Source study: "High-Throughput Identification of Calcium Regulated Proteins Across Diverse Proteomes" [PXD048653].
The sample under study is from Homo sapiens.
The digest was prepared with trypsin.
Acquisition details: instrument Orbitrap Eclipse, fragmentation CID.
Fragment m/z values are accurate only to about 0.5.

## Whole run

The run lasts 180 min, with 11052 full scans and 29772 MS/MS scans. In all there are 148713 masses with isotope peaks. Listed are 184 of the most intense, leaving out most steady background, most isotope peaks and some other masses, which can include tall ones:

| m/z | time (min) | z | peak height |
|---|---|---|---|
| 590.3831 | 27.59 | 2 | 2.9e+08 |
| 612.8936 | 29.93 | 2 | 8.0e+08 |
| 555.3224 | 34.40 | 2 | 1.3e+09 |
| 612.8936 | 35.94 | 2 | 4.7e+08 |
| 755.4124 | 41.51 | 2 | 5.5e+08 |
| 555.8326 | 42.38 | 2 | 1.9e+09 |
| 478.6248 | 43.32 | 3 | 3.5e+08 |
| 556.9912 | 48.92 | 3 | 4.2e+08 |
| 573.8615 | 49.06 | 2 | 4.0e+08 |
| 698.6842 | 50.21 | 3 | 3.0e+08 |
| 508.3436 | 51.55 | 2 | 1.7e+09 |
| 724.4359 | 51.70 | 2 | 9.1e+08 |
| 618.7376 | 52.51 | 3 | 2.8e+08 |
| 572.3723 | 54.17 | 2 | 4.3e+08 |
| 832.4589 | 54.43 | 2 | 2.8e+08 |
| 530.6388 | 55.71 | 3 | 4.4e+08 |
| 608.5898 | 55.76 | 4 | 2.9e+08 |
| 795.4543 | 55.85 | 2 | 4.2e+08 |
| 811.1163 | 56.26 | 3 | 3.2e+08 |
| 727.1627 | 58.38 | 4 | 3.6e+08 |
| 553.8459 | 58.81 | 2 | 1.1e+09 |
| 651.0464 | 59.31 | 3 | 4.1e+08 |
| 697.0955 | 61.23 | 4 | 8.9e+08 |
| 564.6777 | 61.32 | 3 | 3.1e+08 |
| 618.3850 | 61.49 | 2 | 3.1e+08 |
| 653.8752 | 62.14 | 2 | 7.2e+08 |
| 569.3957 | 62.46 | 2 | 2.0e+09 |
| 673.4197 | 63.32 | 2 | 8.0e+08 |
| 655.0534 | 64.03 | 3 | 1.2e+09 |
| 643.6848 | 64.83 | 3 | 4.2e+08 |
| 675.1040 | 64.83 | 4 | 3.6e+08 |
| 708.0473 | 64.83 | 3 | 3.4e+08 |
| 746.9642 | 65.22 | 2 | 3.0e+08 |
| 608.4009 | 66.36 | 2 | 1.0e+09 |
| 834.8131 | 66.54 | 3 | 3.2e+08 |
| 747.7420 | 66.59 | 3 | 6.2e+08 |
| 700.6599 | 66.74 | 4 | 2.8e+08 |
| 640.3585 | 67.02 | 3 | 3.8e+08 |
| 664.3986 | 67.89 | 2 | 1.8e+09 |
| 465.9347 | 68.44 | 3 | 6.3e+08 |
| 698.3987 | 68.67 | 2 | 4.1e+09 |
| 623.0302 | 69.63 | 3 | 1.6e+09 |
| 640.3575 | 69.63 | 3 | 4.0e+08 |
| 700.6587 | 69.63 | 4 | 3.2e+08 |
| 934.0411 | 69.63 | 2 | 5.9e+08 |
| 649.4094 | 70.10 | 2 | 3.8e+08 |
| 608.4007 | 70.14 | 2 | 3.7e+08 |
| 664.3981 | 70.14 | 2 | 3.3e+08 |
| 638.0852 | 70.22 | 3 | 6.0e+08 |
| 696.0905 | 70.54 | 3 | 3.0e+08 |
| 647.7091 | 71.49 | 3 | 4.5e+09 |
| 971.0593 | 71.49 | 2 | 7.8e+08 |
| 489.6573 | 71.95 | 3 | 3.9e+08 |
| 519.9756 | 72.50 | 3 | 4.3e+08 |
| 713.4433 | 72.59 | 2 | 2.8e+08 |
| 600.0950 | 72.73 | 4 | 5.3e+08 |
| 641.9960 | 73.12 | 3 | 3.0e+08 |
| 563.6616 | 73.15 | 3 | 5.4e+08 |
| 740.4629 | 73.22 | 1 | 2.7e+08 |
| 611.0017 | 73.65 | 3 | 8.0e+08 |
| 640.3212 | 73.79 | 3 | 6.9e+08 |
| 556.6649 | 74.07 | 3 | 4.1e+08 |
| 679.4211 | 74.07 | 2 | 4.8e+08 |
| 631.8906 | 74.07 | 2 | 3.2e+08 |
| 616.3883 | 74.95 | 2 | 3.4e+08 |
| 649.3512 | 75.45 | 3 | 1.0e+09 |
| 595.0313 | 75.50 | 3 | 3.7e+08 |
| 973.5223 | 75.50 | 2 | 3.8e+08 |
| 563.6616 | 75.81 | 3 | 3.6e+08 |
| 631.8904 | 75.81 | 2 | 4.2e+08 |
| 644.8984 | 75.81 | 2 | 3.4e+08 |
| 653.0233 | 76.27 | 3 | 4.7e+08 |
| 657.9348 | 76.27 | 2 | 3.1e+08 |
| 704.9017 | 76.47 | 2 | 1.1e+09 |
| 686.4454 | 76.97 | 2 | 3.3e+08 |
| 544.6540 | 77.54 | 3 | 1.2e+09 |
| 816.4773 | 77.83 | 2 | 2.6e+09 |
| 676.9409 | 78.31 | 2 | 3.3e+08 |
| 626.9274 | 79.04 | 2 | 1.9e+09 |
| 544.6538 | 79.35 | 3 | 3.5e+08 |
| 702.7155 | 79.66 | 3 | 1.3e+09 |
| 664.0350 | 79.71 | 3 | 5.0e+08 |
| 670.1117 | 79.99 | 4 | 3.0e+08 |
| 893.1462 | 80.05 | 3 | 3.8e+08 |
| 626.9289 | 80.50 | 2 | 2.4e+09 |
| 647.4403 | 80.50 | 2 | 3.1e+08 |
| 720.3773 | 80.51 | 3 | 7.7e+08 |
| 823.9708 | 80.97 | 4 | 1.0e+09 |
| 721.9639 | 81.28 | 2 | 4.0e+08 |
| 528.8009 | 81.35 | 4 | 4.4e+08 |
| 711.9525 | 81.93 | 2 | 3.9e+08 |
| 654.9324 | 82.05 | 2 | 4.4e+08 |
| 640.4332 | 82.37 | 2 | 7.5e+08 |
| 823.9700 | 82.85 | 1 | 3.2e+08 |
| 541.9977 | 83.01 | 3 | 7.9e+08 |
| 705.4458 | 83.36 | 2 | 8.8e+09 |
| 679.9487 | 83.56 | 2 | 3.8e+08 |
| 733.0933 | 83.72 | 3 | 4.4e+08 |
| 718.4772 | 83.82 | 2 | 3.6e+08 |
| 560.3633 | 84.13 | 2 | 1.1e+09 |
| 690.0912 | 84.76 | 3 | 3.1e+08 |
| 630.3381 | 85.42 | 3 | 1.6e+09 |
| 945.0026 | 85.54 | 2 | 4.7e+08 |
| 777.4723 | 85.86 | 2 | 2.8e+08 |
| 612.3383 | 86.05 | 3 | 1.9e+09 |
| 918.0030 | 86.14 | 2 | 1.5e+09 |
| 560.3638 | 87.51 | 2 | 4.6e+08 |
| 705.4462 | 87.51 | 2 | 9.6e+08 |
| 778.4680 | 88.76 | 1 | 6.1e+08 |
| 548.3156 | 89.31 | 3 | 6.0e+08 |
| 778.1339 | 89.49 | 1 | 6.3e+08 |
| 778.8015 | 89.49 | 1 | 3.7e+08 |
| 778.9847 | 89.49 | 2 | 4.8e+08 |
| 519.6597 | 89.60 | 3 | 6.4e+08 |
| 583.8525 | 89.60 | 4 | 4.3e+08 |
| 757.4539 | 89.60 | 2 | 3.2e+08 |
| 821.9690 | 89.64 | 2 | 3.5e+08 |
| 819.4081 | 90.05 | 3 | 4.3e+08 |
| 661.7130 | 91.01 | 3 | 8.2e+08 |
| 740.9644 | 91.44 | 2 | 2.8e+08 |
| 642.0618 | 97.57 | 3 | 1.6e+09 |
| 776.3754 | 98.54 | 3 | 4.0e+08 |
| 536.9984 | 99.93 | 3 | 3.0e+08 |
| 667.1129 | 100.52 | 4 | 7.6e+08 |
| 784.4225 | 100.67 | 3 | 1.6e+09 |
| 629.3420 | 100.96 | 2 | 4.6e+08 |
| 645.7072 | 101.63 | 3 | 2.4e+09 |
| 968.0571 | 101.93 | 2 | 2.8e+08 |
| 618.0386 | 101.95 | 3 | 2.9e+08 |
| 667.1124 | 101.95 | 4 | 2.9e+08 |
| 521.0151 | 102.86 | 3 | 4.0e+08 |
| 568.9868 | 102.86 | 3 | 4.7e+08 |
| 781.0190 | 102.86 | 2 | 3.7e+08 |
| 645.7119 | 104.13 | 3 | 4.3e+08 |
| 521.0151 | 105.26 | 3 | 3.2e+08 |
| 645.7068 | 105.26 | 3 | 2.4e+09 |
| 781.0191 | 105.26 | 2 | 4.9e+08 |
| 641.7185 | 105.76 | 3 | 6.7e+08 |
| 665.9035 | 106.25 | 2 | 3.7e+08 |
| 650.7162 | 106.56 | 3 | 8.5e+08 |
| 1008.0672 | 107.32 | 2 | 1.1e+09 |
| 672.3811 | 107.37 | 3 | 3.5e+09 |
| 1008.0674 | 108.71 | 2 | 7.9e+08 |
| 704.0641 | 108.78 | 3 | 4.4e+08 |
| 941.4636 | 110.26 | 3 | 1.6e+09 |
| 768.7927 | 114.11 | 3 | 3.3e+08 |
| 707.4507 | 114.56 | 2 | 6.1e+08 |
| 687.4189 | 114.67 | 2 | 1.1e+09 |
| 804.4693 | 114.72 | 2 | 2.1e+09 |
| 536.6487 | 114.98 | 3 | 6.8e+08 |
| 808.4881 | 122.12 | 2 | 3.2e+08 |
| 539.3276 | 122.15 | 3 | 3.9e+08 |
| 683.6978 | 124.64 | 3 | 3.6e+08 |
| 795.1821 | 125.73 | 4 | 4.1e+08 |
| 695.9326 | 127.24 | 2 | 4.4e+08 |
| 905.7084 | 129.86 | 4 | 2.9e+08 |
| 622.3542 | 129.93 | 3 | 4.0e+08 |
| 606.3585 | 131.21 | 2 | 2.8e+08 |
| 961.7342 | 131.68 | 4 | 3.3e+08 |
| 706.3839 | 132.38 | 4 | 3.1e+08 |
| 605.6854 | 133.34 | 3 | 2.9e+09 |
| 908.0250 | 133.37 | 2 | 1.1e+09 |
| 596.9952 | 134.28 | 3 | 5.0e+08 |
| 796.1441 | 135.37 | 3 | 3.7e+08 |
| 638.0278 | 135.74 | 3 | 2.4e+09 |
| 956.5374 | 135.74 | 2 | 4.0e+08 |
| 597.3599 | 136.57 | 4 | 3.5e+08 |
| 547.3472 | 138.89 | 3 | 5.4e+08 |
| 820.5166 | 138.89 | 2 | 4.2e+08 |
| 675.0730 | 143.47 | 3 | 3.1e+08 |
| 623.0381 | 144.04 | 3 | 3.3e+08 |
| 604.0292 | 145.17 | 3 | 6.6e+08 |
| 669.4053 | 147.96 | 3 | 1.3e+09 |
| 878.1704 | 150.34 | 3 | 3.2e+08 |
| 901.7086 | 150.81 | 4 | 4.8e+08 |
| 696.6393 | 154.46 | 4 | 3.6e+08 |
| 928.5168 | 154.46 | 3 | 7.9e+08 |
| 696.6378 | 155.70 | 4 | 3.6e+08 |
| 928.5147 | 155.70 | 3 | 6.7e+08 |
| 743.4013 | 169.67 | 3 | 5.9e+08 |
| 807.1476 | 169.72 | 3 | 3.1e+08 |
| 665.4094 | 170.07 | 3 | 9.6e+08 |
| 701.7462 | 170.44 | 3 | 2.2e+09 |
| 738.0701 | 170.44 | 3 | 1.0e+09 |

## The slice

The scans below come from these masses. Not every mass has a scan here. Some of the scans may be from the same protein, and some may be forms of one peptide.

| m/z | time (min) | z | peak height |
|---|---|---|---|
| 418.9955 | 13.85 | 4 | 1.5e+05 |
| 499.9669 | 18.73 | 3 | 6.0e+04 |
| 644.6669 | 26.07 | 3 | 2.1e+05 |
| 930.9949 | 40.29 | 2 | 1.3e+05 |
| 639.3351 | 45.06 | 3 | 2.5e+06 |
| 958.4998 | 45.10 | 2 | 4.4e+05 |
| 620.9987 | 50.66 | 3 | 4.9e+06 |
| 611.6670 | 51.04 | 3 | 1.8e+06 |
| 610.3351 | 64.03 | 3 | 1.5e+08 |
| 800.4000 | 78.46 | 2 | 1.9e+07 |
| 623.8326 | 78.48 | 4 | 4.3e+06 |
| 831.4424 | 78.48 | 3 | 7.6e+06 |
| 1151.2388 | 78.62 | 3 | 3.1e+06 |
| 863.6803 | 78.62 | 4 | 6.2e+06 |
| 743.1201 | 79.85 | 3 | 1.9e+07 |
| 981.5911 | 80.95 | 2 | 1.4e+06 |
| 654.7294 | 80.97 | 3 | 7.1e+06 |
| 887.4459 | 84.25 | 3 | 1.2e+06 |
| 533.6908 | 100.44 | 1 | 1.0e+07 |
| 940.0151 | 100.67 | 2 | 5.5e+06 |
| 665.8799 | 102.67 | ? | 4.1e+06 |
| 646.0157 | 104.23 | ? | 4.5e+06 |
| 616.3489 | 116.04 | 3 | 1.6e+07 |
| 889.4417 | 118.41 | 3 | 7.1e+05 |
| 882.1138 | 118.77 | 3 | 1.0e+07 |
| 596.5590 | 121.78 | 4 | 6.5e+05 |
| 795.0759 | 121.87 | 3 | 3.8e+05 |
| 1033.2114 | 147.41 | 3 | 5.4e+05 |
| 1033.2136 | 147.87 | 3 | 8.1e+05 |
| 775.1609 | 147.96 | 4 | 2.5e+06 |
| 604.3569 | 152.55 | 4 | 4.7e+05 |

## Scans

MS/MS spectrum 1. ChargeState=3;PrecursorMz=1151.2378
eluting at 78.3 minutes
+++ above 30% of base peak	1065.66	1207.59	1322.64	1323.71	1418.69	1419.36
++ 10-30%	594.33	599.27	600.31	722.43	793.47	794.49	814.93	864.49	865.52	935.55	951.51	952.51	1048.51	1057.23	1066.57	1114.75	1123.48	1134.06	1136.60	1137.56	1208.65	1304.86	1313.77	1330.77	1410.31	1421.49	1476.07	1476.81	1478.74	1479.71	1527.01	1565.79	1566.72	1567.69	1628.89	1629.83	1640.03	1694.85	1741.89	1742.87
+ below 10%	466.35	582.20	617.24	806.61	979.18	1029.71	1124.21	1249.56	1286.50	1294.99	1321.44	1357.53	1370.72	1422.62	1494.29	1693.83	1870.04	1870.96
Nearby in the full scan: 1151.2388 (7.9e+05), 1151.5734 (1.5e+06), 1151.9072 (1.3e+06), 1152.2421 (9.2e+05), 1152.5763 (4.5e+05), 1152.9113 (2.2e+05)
What each peak is:
m/z 466.35: y3
m/z 594.33: y4
m/z 599.27: b6-H2O
m/z 617.24: b6
m/z 722.43: y5
m/z 793.47: y6
m/z 794.49: y6 isotope
m/z 864.49: y7
m/z 865.52: y7 isotope
m/z 951.51: y8
m/z 952.51: y8 isotope
m/z 1048.51: y9-NH3
m/z 1065.66: b17 2+ or y9
m/z 1123.48: b18 2+
m/z 1136.60: y10
m/z 1137.56: y10 isotope
m/z 1207.59: y11
m/z 1208.65: y11 isotope
m/z 1249.56: y20 2+
m/z 1294.99: b22 2+
m/z 1321.44: b23-H2O 2+
m/z 1322.64: y12
m/z 1323.71: y12 isotope
m/z 1370.72: b10-NH3
m/z 1418.69: y23 2+
m/z 1476.07: y24 2+
m/z 1478.74: y14
m/z 1479.71: y14 isotope
m/z 1565.79: y15
m/z 1628.89: b12-NH3
m/z 1629.83: b12-NH3 isotope
m/z 1693.83: y16
m/z 1741.89: b13-NH3
m/z 1870.04: b14-NH3
m/z 1870.96: b14-NH3 isotope
Suggested sequence: QSGQTDPLQK[TMTpro]EELQSGVDAANSAAQQYQR
Confidence in the match: high, 99%
From: Ras GTPase-activating-like protein IQGAP1 (IQGAP1, P46940)

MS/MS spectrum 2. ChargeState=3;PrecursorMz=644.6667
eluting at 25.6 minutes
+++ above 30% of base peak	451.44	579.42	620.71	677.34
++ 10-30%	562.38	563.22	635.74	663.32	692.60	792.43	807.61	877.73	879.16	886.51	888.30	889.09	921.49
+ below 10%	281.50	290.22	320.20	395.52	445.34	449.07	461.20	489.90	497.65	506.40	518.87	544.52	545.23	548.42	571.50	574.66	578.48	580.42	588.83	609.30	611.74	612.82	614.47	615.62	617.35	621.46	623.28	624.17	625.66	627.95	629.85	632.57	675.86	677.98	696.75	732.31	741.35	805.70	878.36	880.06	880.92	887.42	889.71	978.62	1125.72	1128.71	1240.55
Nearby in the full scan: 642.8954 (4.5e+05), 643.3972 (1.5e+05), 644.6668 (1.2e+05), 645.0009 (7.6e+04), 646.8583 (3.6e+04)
What each peak is:
m/z 290.22: y2 2+
m/z 451.44: y1
m/z 489.90: b7 2+
m/z 563.22: b8 2+
m/z 579.42: y2
m/z 580.42: y2 isotope
m/z 611.74: b9-H2O 2+
m/z 620.71: b9 2+
m/z 635.74: y8 2+
m/z 663.32: b4
m/z 677.34: b10 2+
m/z 692.60: y3
m/z 732.31: b11-H2O 2+
m/z 741.35: b11 2+
m/z 792.43: b5
m/z 807.61: y4
m/z 921.49: b6
m/z 978.62: b7
m/z 1240.55: b9
Suggested sequence: [TMTpro]-ATGEEEGM[Oxidation]DIQK[TMTpro]
Confidence in the match: high, 99%
From: Protein LTV1 homolog (LTV1, Q96GA3)

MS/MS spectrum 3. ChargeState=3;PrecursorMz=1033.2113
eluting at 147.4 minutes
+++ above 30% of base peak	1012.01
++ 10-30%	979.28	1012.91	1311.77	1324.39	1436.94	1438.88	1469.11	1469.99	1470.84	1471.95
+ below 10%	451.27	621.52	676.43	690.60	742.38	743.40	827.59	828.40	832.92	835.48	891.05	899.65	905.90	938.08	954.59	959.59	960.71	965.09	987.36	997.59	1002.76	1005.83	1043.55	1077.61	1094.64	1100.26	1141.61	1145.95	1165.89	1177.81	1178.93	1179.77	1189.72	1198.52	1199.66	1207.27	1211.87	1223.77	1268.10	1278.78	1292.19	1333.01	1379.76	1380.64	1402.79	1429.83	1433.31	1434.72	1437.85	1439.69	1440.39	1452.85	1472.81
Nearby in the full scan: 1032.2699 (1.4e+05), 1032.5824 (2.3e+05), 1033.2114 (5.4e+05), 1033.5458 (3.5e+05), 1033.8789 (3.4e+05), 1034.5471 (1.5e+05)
What each peak is:
m/z 451.27: y1
m/z 621.52: y3
m/z 676.43: b3
m/z 899.65: y5
m/z 938.08: y14 2+
m/z 979.28: b15 2+
m/z 1002.76: y15 2+
m/z 1094.64: b7
m/z 1100.26: b17 2+
m/z 1141.61: y7
m/z 1165.89: b18 2+
m/z 1211.87: y19 2+
m/z 1223.77: b8
m/z 1324.39: b21 2+
m/z 1333.01: y21 2+
m/z 1379.76: b9
m/z 1380.64: b9 isotope
m/z 1436.94: y10-NH3
m/z 1437.85: y10-NH3 isotope
Suggested sequence: [TMTpro]-EIEMASEERPPAQALEIMM[Oxidation]GLK[TMTpro]
Confidence in the match: medium, 65%
Other candidates: [TMTpro]-EIEMASEERPPAQALEIM[Oxidation]MGLK[TMTpro] - very low, 35%
The site of the modification is ambiguous.
From: Microtubule-associated protein 4 (MAP4, P27816)

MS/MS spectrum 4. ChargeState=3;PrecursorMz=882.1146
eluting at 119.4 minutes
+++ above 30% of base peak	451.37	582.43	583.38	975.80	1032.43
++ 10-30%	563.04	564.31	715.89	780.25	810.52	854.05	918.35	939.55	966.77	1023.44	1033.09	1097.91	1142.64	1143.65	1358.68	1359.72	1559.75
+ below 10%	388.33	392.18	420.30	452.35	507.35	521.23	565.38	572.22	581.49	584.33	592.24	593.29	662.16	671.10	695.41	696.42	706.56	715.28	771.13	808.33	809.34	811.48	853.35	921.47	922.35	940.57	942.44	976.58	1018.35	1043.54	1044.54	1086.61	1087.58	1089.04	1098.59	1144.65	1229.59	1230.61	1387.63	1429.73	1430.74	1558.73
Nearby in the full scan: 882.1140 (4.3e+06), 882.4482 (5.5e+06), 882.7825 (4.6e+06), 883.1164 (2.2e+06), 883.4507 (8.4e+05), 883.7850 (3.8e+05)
What each peak is:
m/z 392.18: a1
m/z 420.30: b1
m/z 451.37: y1
m/z 452.35: y1 isotope
m/z 507.35: b2
m/z 563.04: b9-H2O 2+
m/z 564.31: b3
m/z 582.43: y2
m/z 583.38: y2 isotope
m/z 695.41: y3
m/z 696.42: y3 isotope
m/z 706.56: b12-H2O 2+
m/z 780.25: b13 2+
m/z 810.52: y4
m/z 811.48: y4 isotope
m/z 918.35: b15 2+
m/z 921.47: y5-H2O
m/z 922.35: y5-H2O isotope
m/z 939.55: y5
m/z 940.57: y5 isotope
m/z 942.44: b7
m/z 966.77: b16-H2O 2+
m/z 975.80: b16 2+
m/z 1032.43: b17 2+
m/z 1043.54: b8
m/z 1086.61: y6
m/z 1087.58: y6 isotope
m/z 1097.91: b18 2+
m/z 1142.64: b9
m/z 1143.65: b9 isotope
m/z 1229.59: b10
m/z 1358.68: b11
m/z 1429.73: b12
m/z 1430.74: b12 isotope
m/z 1558.73: b13
Suggested sequence: [TMTpro]-DSGPPPSTVSEAEFEDIMK[TMTpro]
Confidence in the match: high, 99%
From: Cleavage and polyadenylation specificity factor subunit 7 (CPSF7, Q8N684)

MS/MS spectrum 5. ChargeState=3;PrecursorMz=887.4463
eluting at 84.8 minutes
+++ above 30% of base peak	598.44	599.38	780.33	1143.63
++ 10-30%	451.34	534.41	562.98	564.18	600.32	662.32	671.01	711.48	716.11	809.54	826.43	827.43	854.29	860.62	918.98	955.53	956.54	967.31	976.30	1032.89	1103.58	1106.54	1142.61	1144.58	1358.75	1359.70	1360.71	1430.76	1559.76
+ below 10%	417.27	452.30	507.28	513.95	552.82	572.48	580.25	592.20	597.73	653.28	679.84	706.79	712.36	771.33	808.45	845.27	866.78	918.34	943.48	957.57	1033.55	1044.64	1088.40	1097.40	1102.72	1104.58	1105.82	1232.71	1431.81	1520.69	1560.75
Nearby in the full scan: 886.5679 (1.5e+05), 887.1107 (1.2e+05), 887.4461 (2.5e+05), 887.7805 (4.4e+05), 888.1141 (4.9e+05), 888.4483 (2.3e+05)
Compared with scan 4, the neutral mass is about 16.00 Da heavier. Shared peaks include that scan's b2, b3, b9, b11, b13 2+ and y1. Shifted by that mass, divided by the ion's charge: that scan's b18 2+ to 1105.82, y2 to 598.44, y3 to 711.48, y4 to 826.43, y5 to 955.53.
What each peak is:
m/z 451.34: y1
m/z 452.30: y1 isotope
m/z 507.28: b2
m/z 562.98: b9-H2O 2+
m/z 564.18: b3
m/z 580.25: y2-H2O
m/z 598.44: y2
m/z 599.38: y2 isotope
m/z 671.01: b11-H2O 2+
m/z 679.84: b11 2+
m/z 711.48: y3
m/z 780.33: b13 2+
m/z 808.45: y4-H2O
m/z 809.54: y11 2+ or y4-NH3
m/z 826.43: y4
m/z 955.53: y5
m/z 1102.72: y6
m/z 1105.82: b18 2+
m/z 1142.61: b9
m/z 1358.75: b11
m/z 1359.70: b11 isotope
Suggested sequence: [TMTpro]-DSGPPPSTVSEAEFEDIM[Oxidation]K[TMTpro]
Confidence in the match: high, 99%
From: Cleavage and polyadenylation specificity factor subunit 7 (CPSF7, Q8N684)

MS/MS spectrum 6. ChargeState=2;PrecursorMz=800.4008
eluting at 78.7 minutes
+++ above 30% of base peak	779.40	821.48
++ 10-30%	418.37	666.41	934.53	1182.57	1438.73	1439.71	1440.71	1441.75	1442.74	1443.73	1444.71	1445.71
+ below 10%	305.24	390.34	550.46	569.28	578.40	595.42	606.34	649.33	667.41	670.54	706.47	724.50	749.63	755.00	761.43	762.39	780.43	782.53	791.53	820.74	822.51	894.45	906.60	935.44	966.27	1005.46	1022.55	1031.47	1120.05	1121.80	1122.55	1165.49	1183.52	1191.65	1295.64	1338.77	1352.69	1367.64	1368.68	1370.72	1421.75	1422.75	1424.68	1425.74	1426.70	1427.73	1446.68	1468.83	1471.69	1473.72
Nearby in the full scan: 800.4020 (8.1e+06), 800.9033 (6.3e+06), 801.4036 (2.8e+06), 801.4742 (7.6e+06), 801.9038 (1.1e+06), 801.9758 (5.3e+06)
What each peak is:
m/z 418.37: b1
m/z 569.28: y4
m/z 578.40: b2
m/z 649.33: y5-NH3
m/z 666.41: y5
m/z 667.41: y5 isotope
m/z 706.47: b3
m/z 761.43: y6-H2O
m/z 779.40: y6
m/z 780.43: y6 isotope
m/z 791.53: p-H2O 2+
m/z 821.48: b4
m/z 822.51: b4 isotope
m/z 894.45: y7
m/z 906.60: a5
m/z 934.53: b5
m/z 935.44: b5 isotope
m/z 1022.55: y8
m/z 1182.57: y9
m/z 1183.52: y9 isotope
m/z 1191.65: b7
m/z 1425.74: b9
m/z 1426.70: b9 isotope
Suggested sequence: [TMTpro]-LC[Carbamidomethyl]QDLPC[Carbamidomethyl]FSR
Confidence in the match: high, 99%
From: Histone acetyltransferase type B catalytic subunit (HAT1, O14929)

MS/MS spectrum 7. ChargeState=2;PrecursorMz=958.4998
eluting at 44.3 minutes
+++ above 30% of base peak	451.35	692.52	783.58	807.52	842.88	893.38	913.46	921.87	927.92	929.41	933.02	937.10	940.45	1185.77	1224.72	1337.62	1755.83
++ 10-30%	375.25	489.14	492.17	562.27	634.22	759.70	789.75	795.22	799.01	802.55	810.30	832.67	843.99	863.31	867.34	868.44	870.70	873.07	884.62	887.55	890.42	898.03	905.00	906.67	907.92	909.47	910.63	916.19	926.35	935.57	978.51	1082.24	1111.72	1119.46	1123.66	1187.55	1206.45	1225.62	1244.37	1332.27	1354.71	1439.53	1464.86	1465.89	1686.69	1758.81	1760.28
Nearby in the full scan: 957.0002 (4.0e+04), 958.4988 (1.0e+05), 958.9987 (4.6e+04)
Compared with scan 2, the neutral mass is about 15.99 Da lighter. The peaks in common include scan 2's b7, y1, y3 and y4. Moved by the same mass: scan 2's b9 to 1224.72.
What each peak is:
m/z 451.35: y1
m/z 692.52: y3
m/z 807.52: y4
m/z 978.51: b7
m/z 1206.45: b9-H2O
m/z 1224.72: b9
m/z 1225.62: b9 isotope
m/z 1337.62: b10
m/z 1439.53: y10
m/z 1465.89: b11
Suggested sequence: [TMTpro]-ATGEEEGMDIQK[TMTpro]
Confidence in the match: high, 99%
From: Protein LTV1 homolog (LTV1, Q96GA3)

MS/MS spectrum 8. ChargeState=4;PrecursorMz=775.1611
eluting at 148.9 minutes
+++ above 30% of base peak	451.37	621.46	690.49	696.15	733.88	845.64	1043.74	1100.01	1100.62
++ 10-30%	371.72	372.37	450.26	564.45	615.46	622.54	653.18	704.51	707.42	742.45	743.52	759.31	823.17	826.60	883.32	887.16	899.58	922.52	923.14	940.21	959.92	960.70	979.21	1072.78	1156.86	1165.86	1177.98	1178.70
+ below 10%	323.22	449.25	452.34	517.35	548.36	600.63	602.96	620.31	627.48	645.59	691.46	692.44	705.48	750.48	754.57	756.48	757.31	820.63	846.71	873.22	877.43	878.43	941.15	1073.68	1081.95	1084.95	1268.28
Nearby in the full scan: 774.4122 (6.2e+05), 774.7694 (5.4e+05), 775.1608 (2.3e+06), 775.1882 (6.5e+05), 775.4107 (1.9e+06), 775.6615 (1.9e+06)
What each peak is:
m/z 450.26: y5 2+
m/z 451.37: y1
m/z 452.34: y1 isotope
m/z 564.45: y2
m/z 621.46: y3
m/z 622.54: y3 isotope
m/z 690.49: b9 2+
m/z 750.48: y4-H2O
m/z 823.17: b12 2+
m/z 878.43: b5
m/z 887.16: b13 2+
m/z 899.58: y5
m/z 922.52: b14 2+
m/z 979.21: b15 2+
m/z 1043.74: b16 2+
m/z 1100.01: b17 2+
m/z 1156.86: b18-H2O 2+
m/z 1165.86: b18 2+
Suggested sequence: [TMTpro]-EIEMASEERPPAQALEIMM[Oxidation]GLK[TMTpro]
Confidence in the match: fairly high, 85%
Other candidates: [TMTpro]-EIEMASEERPPAQALEIM[Oxidation]MGLK[TMTpro] - very low, 10%
The site of the modification is ambiguous.
From: Microtubule-associated protein 4 (MAP4, P27816)

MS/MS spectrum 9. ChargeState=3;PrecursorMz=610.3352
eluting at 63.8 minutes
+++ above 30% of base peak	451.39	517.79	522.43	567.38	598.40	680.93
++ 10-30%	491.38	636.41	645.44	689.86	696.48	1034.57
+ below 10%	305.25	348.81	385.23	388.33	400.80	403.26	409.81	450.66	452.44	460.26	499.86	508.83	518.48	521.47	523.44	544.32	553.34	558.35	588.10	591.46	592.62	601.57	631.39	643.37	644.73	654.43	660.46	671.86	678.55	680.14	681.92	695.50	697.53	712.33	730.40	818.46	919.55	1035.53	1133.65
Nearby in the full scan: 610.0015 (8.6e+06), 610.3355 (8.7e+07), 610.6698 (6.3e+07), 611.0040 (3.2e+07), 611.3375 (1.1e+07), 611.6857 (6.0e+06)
What each peak is:
m/z 451.39: y1
m/z 452.44: y1 isotope
m/z 460.26: b5 2+
m/z 491.38: b1
m/z 508.83: b6-H2O 2+
m/z 517.79: b6 2+
m/z 522.43: y2
m/z 523.44: y2 isotope
m/z 558.35: b7-H2O 2+
m/z 567.38: b7 2+
m/z 591.46: y3-H2O
m/z 645.44: b9-H2O 2+
m/z 654.43: b9 2+
m/z 678.55: y4-H2O
m/z 680.93: b10-H2O 2+
m/z 689.86: b10 2+
m/z 696.48: y4
m/z 697.53: y4 isotope
m/z 818.46: b4
m/z 919.55: b5
m/z 1034.57: b6
m/z 1035.53: b6 isotope
m/z 1133.65: b7
Suggested sequence: [TMTpro]-WPTETDVSSAK[TMTpro]
Confidence in the match: high, 99%
From: Microtubule-associated protein 4 (MAP4, P27816)

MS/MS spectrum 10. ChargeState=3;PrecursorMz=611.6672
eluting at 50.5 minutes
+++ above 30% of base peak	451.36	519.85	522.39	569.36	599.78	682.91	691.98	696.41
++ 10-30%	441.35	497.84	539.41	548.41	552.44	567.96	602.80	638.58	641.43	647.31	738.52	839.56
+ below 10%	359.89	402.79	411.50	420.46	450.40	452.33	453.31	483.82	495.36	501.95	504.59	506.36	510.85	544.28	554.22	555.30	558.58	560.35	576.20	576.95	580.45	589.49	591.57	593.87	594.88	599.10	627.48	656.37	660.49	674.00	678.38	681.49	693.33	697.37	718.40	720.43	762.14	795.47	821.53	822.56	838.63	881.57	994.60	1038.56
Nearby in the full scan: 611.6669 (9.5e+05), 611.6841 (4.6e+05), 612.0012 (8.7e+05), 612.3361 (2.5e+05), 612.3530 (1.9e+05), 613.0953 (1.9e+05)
Relative to scan 9, this peptide measures about 4.00 Da heavier. The peaks in common include scan 9's y1, y2 and y4. Shifted by that mass, divided by the ion's charge: that scan's b1 to 495.36, b4 to 822.56, b6 to 1038.56, b6 2+ to 519.85, b7 2+ to 569.36.
What each peak is:
m/z 451.36: y1
m/z 452.33: y1 isotope
m/z 495.36: b1
m/z 506.36: y7 2+
m/z 519.85: b6 2+
m/z 522.39: y2
m/z 569.36: b7 2+
m/z 647.31: b9-H2O 2+
m/z 682.91: b10-H2O 2+
m/z 691.98: b10 2+
m/z 693.33: b3
m/z 696.41: y4
m/z 697.37: y4 isotope
m/z 795.47: y5
m/z 822.56: b4
m/z 1038.56: b6
Suggested sequence: [TMTpro]-W[Trp->Kynurenin]PTETDVSSAK[TMTpro]
Confidence in the match: fairly high, 90%
From: Microtubule-associated protein 4 (MAP4, P27816)

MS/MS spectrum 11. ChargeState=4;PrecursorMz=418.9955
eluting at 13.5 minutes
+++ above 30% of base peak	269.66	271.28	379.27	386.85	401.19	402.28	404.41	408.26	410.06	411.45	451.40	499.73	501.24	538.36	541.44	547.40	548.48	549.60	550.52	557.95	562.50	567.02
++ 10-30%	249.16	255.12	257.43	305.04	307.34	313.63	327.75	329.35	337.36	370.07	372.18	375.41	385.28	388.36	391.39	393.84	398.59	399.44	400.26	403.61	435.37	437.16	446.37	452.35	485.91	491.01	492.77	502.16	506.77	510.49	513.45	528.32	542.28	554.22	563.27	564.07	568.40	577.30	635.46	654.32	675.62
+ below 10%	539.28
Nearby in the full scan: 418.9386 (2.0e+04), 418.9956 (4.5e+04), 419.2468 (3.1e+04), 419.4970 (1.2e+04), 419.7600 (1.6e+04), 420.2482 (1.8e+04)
What each peak is:
m/z 271.28: b2 2+
m/z 404.41: b1
m/z 435.37: b5 2+
m/z 446.37: y5 2+
m/z 451.40: y1
m/z 452.35: y1 isotope
m/z 499.73: b6 2+
m/z 510.49: y6 2+
m/z 513.45: a2
m/z 538.36: y2
m/z 539.28: y2 isotope
m/z 541.44: b2
m/z 542.28: b2 isotope
m/z 567.02: y7 2+
m/z 568.40: b7 2+
m/z 635.46: y8 2+
m/z 675.62: y3
Suggested sequence: [TMTpro]-VHLQSEHSK[TMTpro]
Confidence in the match: high, 99%
From: Gamma-taxilin (TXLNG, Q9NUQ3)

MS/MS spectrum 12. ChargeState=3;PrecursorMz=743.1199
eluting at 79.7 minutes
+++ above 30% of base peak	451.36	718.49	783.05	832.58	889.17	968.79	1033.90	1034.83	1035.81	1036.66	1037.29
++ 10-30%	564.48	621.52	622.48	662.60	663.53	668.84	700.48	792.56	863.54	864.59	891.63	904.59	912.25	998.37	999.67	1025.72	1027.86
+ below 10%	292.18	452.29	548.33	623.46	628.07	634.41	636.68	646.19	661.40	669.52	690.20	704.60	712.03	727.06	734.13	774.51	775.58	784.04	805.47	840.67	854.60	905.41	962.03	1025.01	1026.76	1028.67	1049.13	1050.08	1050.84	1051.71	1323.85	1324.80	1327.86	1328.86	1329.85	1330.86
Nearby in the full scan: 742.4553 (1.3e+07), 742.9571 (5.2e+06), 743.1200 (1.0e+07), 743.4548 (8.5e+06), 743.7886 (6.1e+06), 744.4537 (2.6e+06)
What each peak is:
m/z 451.36: y1
m/z 452.29: y1 isotope
m/z 548.33: b2
m/z 564.48: y2
m/z 661.40: b3
m/z 662.60: y6 2+
m/z 663.53: y3
m/z 668.84: b6 2+
m/z 718.49: b7 2+
m/z 727.06: y7 2+
m/z 783.05: b8 2+
m/z 792.56: y4
m/z 832.58: b9 2+
m/z 840.67: y9 2+
m/z 889.17: b10 2+
m/z 891.63: y5
m/z 904.59: b5
m/z 905.41: b5 isotope
m/z 1323.85: y6
Suggested sequence: [TMTpro]-NELNEK[TMTpro]VEVLK[TMTpro]
Confidence in the match: high, 99%
From: Gamma-taxilin (TXLNG, Q9NUQ3)

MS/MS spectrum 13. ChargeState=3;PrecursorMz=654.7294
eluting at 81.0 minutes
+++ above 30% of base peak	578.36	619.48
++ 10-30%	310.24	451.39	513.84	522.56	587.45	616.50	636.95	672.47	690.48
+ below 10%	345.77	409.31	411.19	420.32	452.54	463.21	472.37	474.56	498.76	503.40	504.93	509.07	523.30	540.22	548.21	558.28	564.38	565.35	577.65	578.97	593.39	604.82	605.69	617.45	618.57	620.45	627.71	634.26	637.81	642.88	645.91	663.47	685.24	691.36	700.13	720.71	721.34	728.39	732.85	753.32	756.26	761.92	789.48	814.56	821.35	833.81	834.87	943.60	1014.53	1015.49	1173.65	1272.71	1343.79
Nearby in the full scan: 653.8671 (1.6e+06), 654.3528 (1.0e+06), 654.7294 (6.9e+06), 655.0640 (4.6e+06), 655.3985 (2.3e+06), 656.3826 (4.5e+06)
What each peak is:
m/z 310.24: y3 2+
m/z 345.77: y4 2+
m/z 451.39: y1
m/z 452.54: y1 isotope
m/z 472.37: b6 2+
m/z 503.40: b2
m/z 513.84: b7-H2O 2+
m/z 522.56: y2 or b7 2+
m/z 578.36: b8-H2O 2+
m/z 587.45: b8 2+
m/z 616.50: b3
m/z 617.45: b3 isotope
m/z 619.48: y3
m/z 620.45: y3 isotope
m/z 636.95: b9 2+
m/z 672.47: b10 2+ or y4-H2O
m/z 690.48: y4
m/z 691.36: y4 isotope
m/z 789.48: y5
m/z 814.56: b5
m/z 943.60: b6
m/z 1173.65: b8
m/z 1272.71: b9
m/z 1343.79: b10
Suggested sequence: [TMTpro]-VVLPTETEVAPAK[TMTpro]
Confidence in the match: high, 99%
From: Microtubule-associated protein 4 (MAP4, P27816)

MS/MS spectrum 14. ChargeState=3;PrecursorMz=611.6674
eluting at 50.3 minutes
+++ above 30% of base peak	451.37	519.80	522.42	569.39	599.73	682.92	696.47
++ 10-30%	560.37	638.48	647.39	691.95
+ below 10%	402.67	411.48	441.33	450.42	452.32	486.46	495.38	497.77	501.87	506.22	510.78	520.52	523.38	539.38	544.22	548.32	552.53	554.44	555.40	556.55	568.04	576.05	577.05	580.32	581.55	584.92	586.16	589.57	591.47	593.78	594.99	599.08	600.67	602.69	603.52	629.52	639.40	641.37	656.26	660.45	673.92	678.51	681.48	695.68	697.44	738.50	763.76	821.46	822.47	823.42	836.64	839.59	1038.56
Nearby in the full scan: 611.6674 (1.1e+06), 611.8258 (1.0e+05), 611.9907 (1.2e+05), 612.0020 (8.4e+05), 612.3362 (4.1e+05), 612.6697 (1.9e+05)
Same precursor as scan 10 and at about the same time. Shared peaks include scan 10's b4, b6, b6 2+, b7 2+, b10 2+, y1, y2 and y4.
What each peak is:
m/z 451.37: y1
m/z 452.32: y1 isotope
m/z 495.38: b1
m/z 519.80: b6 2+
m/z 522.42: y2
m/z 523.38: y2 isotope
m/z 560.37: b7-H2O 2+
m/z 569.39: b7 2+
m/z 647.39: b9-H2O 2+
m/z 682.92: b10-H2O 2+
m/z 691.95: b10 2+
m/z 696.47: y4
m/z 697.44: y4 isotope
m/z 822.47: b4
m/z 823.42: b4 isotope
m/z 1038.56: b6
Suggested sequence: [TMTpro]-W[Trp->Kynurenin]PTETDVSSAK[TMTpro]
Confidence in the match: fairly high, 90%
From: Microtubule-associated protein 4 (MAP4, P27816)

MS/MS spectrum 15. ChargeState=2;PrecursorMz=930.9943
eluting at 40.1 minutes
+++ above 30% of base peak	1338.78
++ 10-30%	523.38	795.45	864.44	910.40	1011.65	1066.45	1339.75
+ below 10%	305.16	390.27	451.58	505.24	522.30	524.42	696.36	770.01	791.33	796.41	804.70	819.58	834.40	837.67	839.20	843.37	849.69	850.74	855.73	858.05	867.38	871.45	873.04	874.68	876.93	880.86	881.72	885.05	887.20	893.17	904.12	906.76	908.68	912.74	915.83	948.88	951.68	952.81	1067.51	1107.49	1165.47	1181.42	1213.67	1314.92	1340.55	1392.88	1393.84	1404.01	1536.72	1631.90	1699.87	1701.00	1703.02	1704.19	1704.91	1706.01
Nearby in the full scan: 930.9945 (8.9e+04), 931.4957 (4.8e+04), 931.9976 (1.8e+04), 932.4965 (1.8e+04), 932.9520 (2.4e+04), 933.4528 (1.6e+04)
Against scan 9, the neutral mass is about 31.99 Da heavier. Shared peaks include scan 9's y1, y2 and y4. Moved by the same mass: scan 9's b1 to 523.38, b5 to 951.68, b6 to 1066.45, b7 to 1165.47.
What each peak is:
m/z 451.58: y1
m/z 505.24: y2-NH3
m/z 522.30: y2
m/z 523.38: b1
m/z 524.42: b1 isotope
m/z 696.36: y4
m/z 795.45: y5
m/z 796.41: y5 isotope
m/z 910.40: y6
m/z 951.68: b5
m/z 1011.65: y7
m/z 1066.45: b6
m/z 1067.51: b6 isotope
m/z 1165.47: b7
m/z 1338.78: y10
m/z 1392.88: b10-H2O
Suggested sequence: [TMTpro]-W[Dioxidation]PTETDVSSAK[TMTpro]
Confidence in the match: fairly high, 90%
From: Microtubule-associated protein 4 (MAP4, P27816)

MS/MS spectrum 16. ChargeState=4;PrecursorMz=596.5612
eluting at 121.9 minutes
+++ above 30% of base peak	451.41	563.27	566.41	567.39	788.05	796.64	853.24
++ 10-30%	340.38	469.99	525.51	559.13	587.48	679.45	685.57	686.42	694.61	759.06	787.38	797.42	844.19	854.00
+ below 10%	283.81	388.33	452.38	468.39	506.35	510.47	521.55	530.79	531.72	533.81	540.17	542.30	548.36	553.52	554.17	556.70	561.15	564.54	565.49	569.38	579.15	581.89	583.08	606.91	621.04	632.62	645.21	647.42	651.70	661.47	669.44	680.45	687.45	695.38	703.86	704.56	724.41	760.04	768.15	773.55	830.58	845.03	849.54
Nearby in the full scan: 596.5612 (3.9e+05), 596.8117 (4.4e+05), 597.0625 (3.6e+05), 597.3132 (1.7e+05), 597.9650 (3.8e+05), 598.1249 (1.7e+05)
What each peak is:
m/z 340.38: y3 2+
m/z 451.41: y1
m/z 452.38: y1 isotope
m/z 468.39: b1
m/z 548.36: y2-H2O
m/z 563.27: y7 2+
m/z 566.41: y2
m/z 567.39: y2 isotope
m/z 661.47: y3-H2O
m/z 679.45: y3
m/z 680.45: y3 isotope
m/z 685.57: b9-H2O 2+
m/z 686.42: b3
m/z 687.45: b3 isotope
m/z 694.61: b9 2+
m/z 759.06: b10-H2O 2+
m/z 768.15: b10 2+
m/z 787.38: b11-H2O 2+
m/z 796.64: b11 2+
m/z 844.19: b12-H2O 2+
m/z 853.24: b12 2+
Suggested sequence: [TMTpro]-YMSPM[Oxidation]EAQEFGILDK[TMTpro]
Confidence in the match: fairly high, 90%
Other candidates: [TMTpro]-YM[Oxidation]SPMEAQEFGILDK[TMTpro] - very low, 5%
The site of the modification is ambiguous.
From: ATP-dependent Clp protease proteolytic subunit, mitochondrial (CLPP, Q16740)

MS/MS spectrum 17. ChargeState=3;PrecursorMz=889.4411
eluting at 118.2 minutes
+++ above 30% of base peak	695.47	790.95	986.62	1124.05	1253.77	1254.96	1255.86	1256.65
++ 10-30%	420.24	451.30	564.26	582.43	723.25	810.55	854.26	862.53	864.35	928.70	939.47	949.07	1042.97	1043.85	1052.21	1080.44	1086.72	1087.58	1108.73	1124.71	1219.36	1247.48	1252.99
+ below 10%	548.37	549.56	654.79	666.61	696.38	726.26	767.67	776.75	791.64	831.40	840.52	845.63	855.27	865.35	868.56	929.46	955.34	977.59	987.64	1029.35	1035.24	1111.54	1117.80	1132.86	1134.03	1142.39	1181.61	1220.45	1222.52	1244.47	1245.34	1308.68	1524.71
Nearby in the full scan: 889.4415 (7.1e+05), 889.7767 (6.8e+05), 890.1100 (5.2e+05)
What each peak is: -
Suggested sequence: not identified

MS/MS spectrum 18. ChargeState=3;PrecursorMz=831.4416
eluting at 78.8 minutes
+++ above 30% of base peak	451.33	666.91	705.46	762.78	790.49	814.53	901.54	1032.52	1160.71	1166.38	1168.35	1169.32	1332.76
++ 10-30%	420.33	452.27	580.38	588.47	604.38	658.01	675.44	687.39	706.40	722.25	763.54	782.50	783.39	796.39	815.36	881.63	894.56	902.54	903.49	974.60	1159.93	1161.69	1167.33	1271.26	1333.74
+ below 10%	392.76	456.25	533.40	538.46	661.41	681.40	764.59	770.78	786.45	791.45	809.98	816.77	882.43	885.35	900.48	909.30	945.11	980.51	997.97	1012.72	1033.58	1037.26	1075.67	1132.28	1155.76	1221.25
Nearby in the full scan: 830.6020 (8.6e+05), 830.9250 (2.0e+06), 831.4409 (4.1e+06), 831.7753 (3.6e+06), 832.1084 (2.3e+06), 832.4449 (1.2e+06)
What each peak is:
m/z 420.33: b1
m/z 451.33: y1
m/z 452.27: y1 isotope
m/z 533.40: b2
m/z 538.46: y7 2+
m/z 588.47: y2
m/z 604.38: b3
m/z 658.01: y9-H2O 2+
m/z 666.91: y9 2+
m/z 675.44: y3
m/z 687.39: b4-H2O
m/z 705.46: b4
m/z 706.40: b4 isotope
m/z 786.45: b12-H2O 2+
m/z 790.49: y4
m/z 791.45: y4 isotope
m/z 796.39: y11 2+
m/z 894.56: y13 2+
m/z 900.48: b14-H2O 2+
m/z 901.54: b6
m/z 902.54: b6 isotope
m/z 903.49: y5
m/z 945.11: y14 2+
m/z 974.60: y6
m/z 980.51: y15 2+
m/z 1012.72: b16-H2O 2+
m/z 1032.52: b7
m/z 1033.58: b7 isotope
m/z 1037.26: y16 2+
m/z 1075.67: y7
m/z 1160.71: b8
m/z 1161.69: b8 isotope
m/z 1332.76: y9
m/z 1333.74: y9 isotope
Suggested sequence: [TMTpro]-DLATPVMQPC[Carbamidomethyl]TALDSHK[TMTpro]
Confidence in the match: high, 99%
From: Gamma-taxilin (TXLNG, Q9NUQ3)

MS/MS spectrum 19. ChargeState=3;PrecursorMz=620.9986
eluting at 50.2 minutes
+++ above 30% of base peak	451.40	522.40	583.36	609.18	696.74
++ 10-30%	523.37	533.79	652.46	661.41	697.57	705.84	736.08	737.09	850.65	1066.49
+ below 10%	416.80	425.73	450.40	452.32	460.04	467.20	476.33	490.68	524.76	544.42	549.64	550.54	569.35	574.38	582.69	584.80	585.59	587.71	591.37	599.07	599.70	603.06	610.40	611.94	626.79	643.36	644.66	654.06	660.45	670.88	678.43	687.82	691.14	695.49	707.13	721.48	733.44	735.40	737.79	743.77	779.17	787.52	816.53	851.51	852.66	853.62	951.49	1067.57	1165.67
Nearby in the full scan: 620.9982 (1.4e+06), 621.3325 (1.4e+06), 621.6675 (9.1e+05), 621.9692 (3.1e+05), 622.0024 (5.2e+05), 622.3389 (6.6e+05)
Same neutral mass as scan 15, at another charge, but 10 min later. Recurring here: scan 15's b5, b6, b7, y1 and y2.
What each peak is:
m/z 451.40: y1
m/z 452.32: y1 isotope
m/z 522.40: y2
m/z 524.76: b6-H2O 2+
m/z 533.79: b6 2+
m/z 583.36: b7 2+
m/z 609.18: y3
m/z 678.43: y4-H2O
m/z 696.74: y4 or b10-H2O 2+
m/z 705.84: b10 2+
m/z 721.48: b3
m/z 850.65: b4
m/z 851.51: b4 isotope
m/z 951.49: b5
m/z 1066.49: b6
m/z 1067.57: b6 isotope
m/z 1165.67: b7
Suggested sequence: [TMTpro]-W[Dioxidation]PTETDVSSAK[TMTpro]
Confidence in the match: fairly high, 90%
From: Microtubule-associated protein 4 (MAP4, P27816)

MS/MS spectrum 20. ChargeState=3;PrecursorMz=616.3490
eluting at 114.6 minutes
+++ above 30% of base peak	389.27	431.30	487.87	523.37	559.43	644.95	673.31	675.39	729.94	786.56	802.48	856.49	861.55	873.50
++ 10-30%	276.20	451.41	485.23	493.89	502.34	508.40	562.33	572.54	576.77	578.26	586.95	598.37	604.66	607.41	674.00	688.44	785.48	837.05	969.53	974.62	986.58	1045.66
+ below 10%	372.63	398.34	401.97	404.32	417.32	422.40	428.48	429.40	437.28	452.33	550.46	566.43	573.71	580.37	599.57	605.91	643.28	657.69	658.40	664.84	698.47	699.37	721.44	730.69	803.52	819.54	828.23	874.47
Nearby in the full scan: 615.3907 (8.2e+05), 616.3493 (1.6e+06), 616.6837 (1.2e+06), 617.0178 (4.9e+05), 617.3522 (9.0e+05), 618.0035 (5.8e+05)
What each peak is:
m/z 276.20: y2
m/z 389.27: y3
m/z 401.97: y7 2+
m/z 437.28: y8 2+
m/z 493.89: y9 2+
m/z 502.34: y4
m/z 523.37: b6 2+
m/z 559.43: y5
m/z 562.33: b2
m/z 580.37: b7 2+
m/z 586.95: y10 2+
m/z 643.28: y11 2+
m/z 644.95: b8 2+
m/z 658.40: b3-NH3
m/z 673.31: b9 2+
m/z 675.39: b3
m/z 688.44: y6
m/z 698.47: y12-H2O 2+
m/z 729.94: b10 2+
m/z 785.48: y7-NH3
m/z 786.56: b11 2+
m/z 802.48: y7
m/z 803.52: y7 isotope
m/z 837.05: b12 2+
m/z 861.55: b4
m/z 873.50: y8
m/z 874.47: y8 isotope
m/z 969.53: y9-NH3
m/z 974.62: b5
m/z 986.58: y9
m/z 1045.66: b6
Suggested sequence: [TMTpro]-EQLWLANEGLITR
Confidence in the match: high, 99%
From: Ras GTPase-activating-like protein IQGAP1 (IQGAP1, P46940)

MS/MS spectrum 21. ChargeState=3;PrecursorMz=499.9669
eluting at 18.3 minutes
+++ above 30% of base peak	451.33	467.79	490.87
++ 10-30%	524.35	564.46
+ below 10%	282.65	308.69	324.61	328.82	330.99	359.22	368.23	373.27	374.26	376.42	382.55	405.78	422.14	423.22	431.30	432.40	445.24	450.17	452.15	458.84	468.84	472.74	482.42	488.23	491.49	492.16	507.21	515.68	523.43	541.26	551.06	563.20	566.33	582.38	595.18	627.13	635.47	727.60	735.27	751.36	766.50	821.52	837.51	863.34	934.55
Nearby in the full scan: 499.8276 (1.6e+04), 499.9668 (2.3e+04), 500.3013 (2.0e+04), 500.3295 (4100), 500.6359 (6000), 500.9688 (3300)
What each peak is:
m/z 282.65: y2 2+
m/z 359.22: b5-H2O 2+
m/z 423.22: b6-H2O 2+
m/z 432.40: b6 2+
m/z 451.33: y1
m/z 452.15: y1 isotope
m/z 458.84: b7-H2O 2+
m/z 467.79: b7 2+
m/z 524.35: b8 2+
m/z 564.46: y2
m/z 635.47: y3
m/z 735.27: b5
Suggested sequence: [TMTpro]-ASQGSQALK[TMTpro]
Confidence in the match: high, 99%
From: Uncharacterized protein C1orf198 (C1orf198, Q9H425)

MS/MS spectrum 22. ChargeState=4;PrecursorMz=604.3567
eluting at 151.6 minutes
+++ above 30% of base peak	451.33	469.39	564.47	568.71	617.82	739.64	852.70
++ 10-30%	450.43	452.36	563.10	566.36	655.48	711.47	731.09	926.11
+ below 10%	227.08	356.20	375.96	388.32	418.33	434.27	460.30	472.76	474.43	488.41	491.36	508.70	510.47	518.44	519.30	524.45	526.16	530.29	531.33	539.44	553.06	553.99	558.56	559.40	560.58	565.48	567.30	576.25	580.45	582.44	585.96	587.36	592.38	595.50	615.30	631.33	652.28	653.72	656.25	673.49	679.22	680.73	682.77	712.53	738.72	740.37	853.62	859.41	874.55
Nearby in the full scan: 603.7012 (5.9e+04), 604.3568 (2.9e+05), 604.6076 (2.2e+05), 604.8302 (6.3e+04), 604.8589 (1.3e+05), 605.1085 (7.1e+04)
What each peak is:
m/z 418.33: b1
m/z 434.27: y1-NH3
m/z 451.33: y1
m/z 452.36: y1 isotope
m/z 469.39: y5 2+
m/z 564.47: y2
m/z 565.48: y2 isotope
m/z 652.28: b3
m/z 711.47: y3
m/z 712.53: y3 isotope
m/z 739.64: b11 2+
m/z 852.70: b13 2+
m/z 926.11: b14 2+
Suggested sequence: [TMTpro]-LPHPILPFSGNPEFLK[TMTpro]
Confidence in the match: high, 99%
From: FYVE, RhoGEF and PH domain-containing protein 6 (FGD6, Q6ZV73)

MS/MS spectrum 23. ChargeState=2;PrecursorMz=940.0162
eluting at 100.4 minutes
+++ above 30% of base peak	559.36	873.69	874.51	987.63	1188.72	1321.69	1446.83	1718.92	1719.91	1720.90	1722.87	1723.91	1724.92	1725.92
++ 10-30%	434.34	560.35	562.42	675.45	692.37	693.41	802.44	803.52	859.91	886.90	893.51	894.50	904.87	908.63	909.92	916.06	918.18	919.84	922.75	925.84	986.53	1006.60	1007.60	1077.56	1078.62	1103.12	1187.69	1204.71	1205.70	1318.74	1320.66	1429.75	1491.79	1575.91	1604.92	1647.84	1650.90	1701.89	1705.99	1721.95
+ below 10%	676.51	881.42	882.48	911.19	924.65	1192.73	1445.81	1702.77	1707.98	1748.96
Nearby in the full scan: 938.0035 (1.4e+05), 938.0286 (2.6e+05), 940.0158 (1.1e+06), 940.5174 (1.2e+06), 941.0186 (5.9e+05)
What each peak is:
m/z 434.34: b1
m/z 559.36: y5
m/z 560.35: y5 isotope
m/z 562.42: b2
m/z 675.45: b3
m/z 676.51: b3 isotope
m/z 802.44: y7
m/z 873.69: y8
m/z 874.51: y8 isotope
m/z 893.51: b4
m/z 986.53: y9
m/z 1006.60: b5
m/z 1077.56: b6
m/z 1187.69: y10-NH3
m/z 1204.71: y10
m/z 1320.66: b8
m/z 1445.81: y12
Suggested sequence: [TMTpro]-EQLW[Dioxidation]LANEGLITR
Confidence in the match: low, 40%
From: Ras GTPase-activating-like protein IQGAP1 (IQGAP1, P46940), if the peptide is right

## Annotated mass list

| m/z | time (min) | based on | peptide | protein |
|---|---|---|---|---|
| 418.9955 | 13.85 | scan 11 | [TMTpro]-VHLQSEHSK[TMTpro] | TXLNG |
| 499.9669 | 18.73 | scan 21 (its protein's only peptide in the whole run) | [TMTpro]-ASQGSQALK[TMTpro] | C1orf198 (rests on one peptide) |
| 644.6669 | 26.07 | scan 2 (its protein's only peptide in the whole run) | [TMTpro]-ATGEEEGM[Oxidation]DIQK[TMTpro] | LTV1 (rests on one peptide) |
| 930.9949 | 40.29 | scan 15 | [TMTpro]-W[Dioxidation]PTETDVSSAK[TMTpro] | MAP4 |
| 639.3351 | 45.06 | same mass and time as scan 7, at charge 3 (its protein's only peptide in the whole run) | [TMTpro]-ATGEEEGMDIQK[TMTpro] | LTV1 (rests on one peptide) |
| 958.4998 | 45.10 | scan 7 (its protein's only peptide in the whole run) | [TMTpro]-ATGEEEGMDIQK[TMTpro] | LTV1 (rests on one peptide) |
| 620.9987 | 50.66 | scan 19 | [TMTpro]-W[Dioxidation]PTETDVSSAK[TMTpro] | MAP4 |
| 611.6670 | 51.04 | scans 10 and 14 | [TMTpro]-W[Trp->Kynurenin]PTETDVSSAK[TMTpro] | MAP4 |
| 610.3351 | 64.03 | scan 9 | [TMTpro]-WPTETDVSSAK[TMTpro] | MAP4 |
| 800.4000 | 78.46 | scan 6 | [TMTpro]-LC[Carbamidomethyl]QDLPC[Carbamidomethyl]FSR | HAT1 |
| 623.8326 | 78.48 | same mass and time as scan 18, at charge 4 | [TMTpro]-DLATPVMQPC[Carbamidomethyl]TALDSHK[TMTpro] | TXLNG |
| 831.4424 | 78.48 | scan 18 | [TMTpro]-DLATPVMQPC[Carbamidomethyl]TALDSHK[TMTpro] | TXLNG |
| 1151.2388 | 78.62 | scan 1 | QSGQTDPLQK[TMTpro]EELQSGVDAANSAAQQYQR | IQGAP1 |
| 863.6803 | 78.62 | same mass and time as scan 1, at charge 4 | QSGQTDPLQK[TMTpro]EELQSGVDAANSAAQQYQR | IQGAP1 |
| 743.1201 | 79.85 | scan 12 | [TMTpro]-NELNEK[TMTpro]VEVLK[TMTpro] | TXLNG |
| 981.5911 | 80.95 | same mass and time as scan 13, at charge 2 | [TMTpro]-VVLPTETEVAPAK[TMTpro] | MAP4 |
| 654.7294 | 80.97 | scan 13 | [TMTpro]-VVLPTETEVAPAK[TMTpro] | MAP4 |
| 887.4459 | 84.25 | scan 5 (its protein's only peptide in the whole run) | [TMTpro]-DSGPPPSTVSEAEFEDIM[Oxidation]K[TMTpro] | CPSF7 (rests on one peptide) |
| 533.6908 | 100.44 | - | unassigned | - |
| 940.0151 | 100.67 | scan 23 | [TMTpro]-EQLW[Dioxidation]LANEGLITR (only a guess) | IQGAP1, if the peptide is right |
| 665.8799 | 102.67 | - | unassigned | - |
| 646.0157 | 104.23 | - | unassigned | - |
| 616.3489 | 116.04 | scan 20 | [TMTpro]-EQLWLANEGLITR | IQGAP1 |
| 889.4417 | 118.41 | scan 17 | unassigned | - |
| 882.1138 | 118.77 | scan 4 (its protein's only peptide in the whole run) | [TMTpro]-DSGPPPSTVSEAEFEDIMK[TMTpro] | CPSF7 (rests on one peptide) |
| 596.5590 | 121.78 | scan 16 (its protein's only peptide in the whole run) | [TMTpro]-YMSPM[Oxidation]EAQEFGILDK[TMTpro] (site uncertain) | CLPP (rests on one peptide) |
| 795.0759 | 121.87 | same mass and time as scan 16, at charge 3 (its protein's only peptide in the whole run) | [TMTpro]-YMSPM[Oxidation]EAQEFGILDK[TMTpro] (site uncertain) | CLPP (rests on one peptide) |
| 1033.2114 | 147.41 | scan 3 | [TMTpro]-EIEMASEERPPAQALEIMM[Oxidation]GLK[TMTpro] (site uncertain) | MAP4 |
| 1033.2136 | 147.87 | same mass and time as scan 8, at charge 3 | [TMTpro]-EIEMASEERPPAQALEIMM[Oxidation]GLK[TMTpro] (site uncertain) | MAP4 |
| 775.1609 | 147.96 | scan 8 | [TMTpro]-EIEMASEERPPAQALEIMM[Oxidation]GLK[TMTpro] (site uncertain) | MAP4 |
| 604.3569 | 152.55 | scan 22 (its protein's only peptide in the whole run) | [TMTpro]-LPHPILPFSGNPEFLK[TMTpro] | FGD6 (rests on one peptide) |

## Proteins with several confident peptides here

- Scans 1 and 20: 2 peptides of Ras GTPase-activating-like protein IQGAP1 (IQGAP1, P46940). These scans cover residues 359-387 and 739-751 of its 1657 residues. Scan 23 may belong here too.
- Scans 3, 8, 9, 10, 13, 14, 15 and 19: 3 peptides of Microtubule-associated protein 4 (MAP4, P27816). These scans cover residues 225-246, 322-332 and 334-346 of its 1152 residues.
- Scans 11, 12 and 18: 3 peptides of Gamma-taxilin (TXLNG, Q9NUQ3). These scans cover residues 192-200, 446-456 and 471-487 of its 528 residues.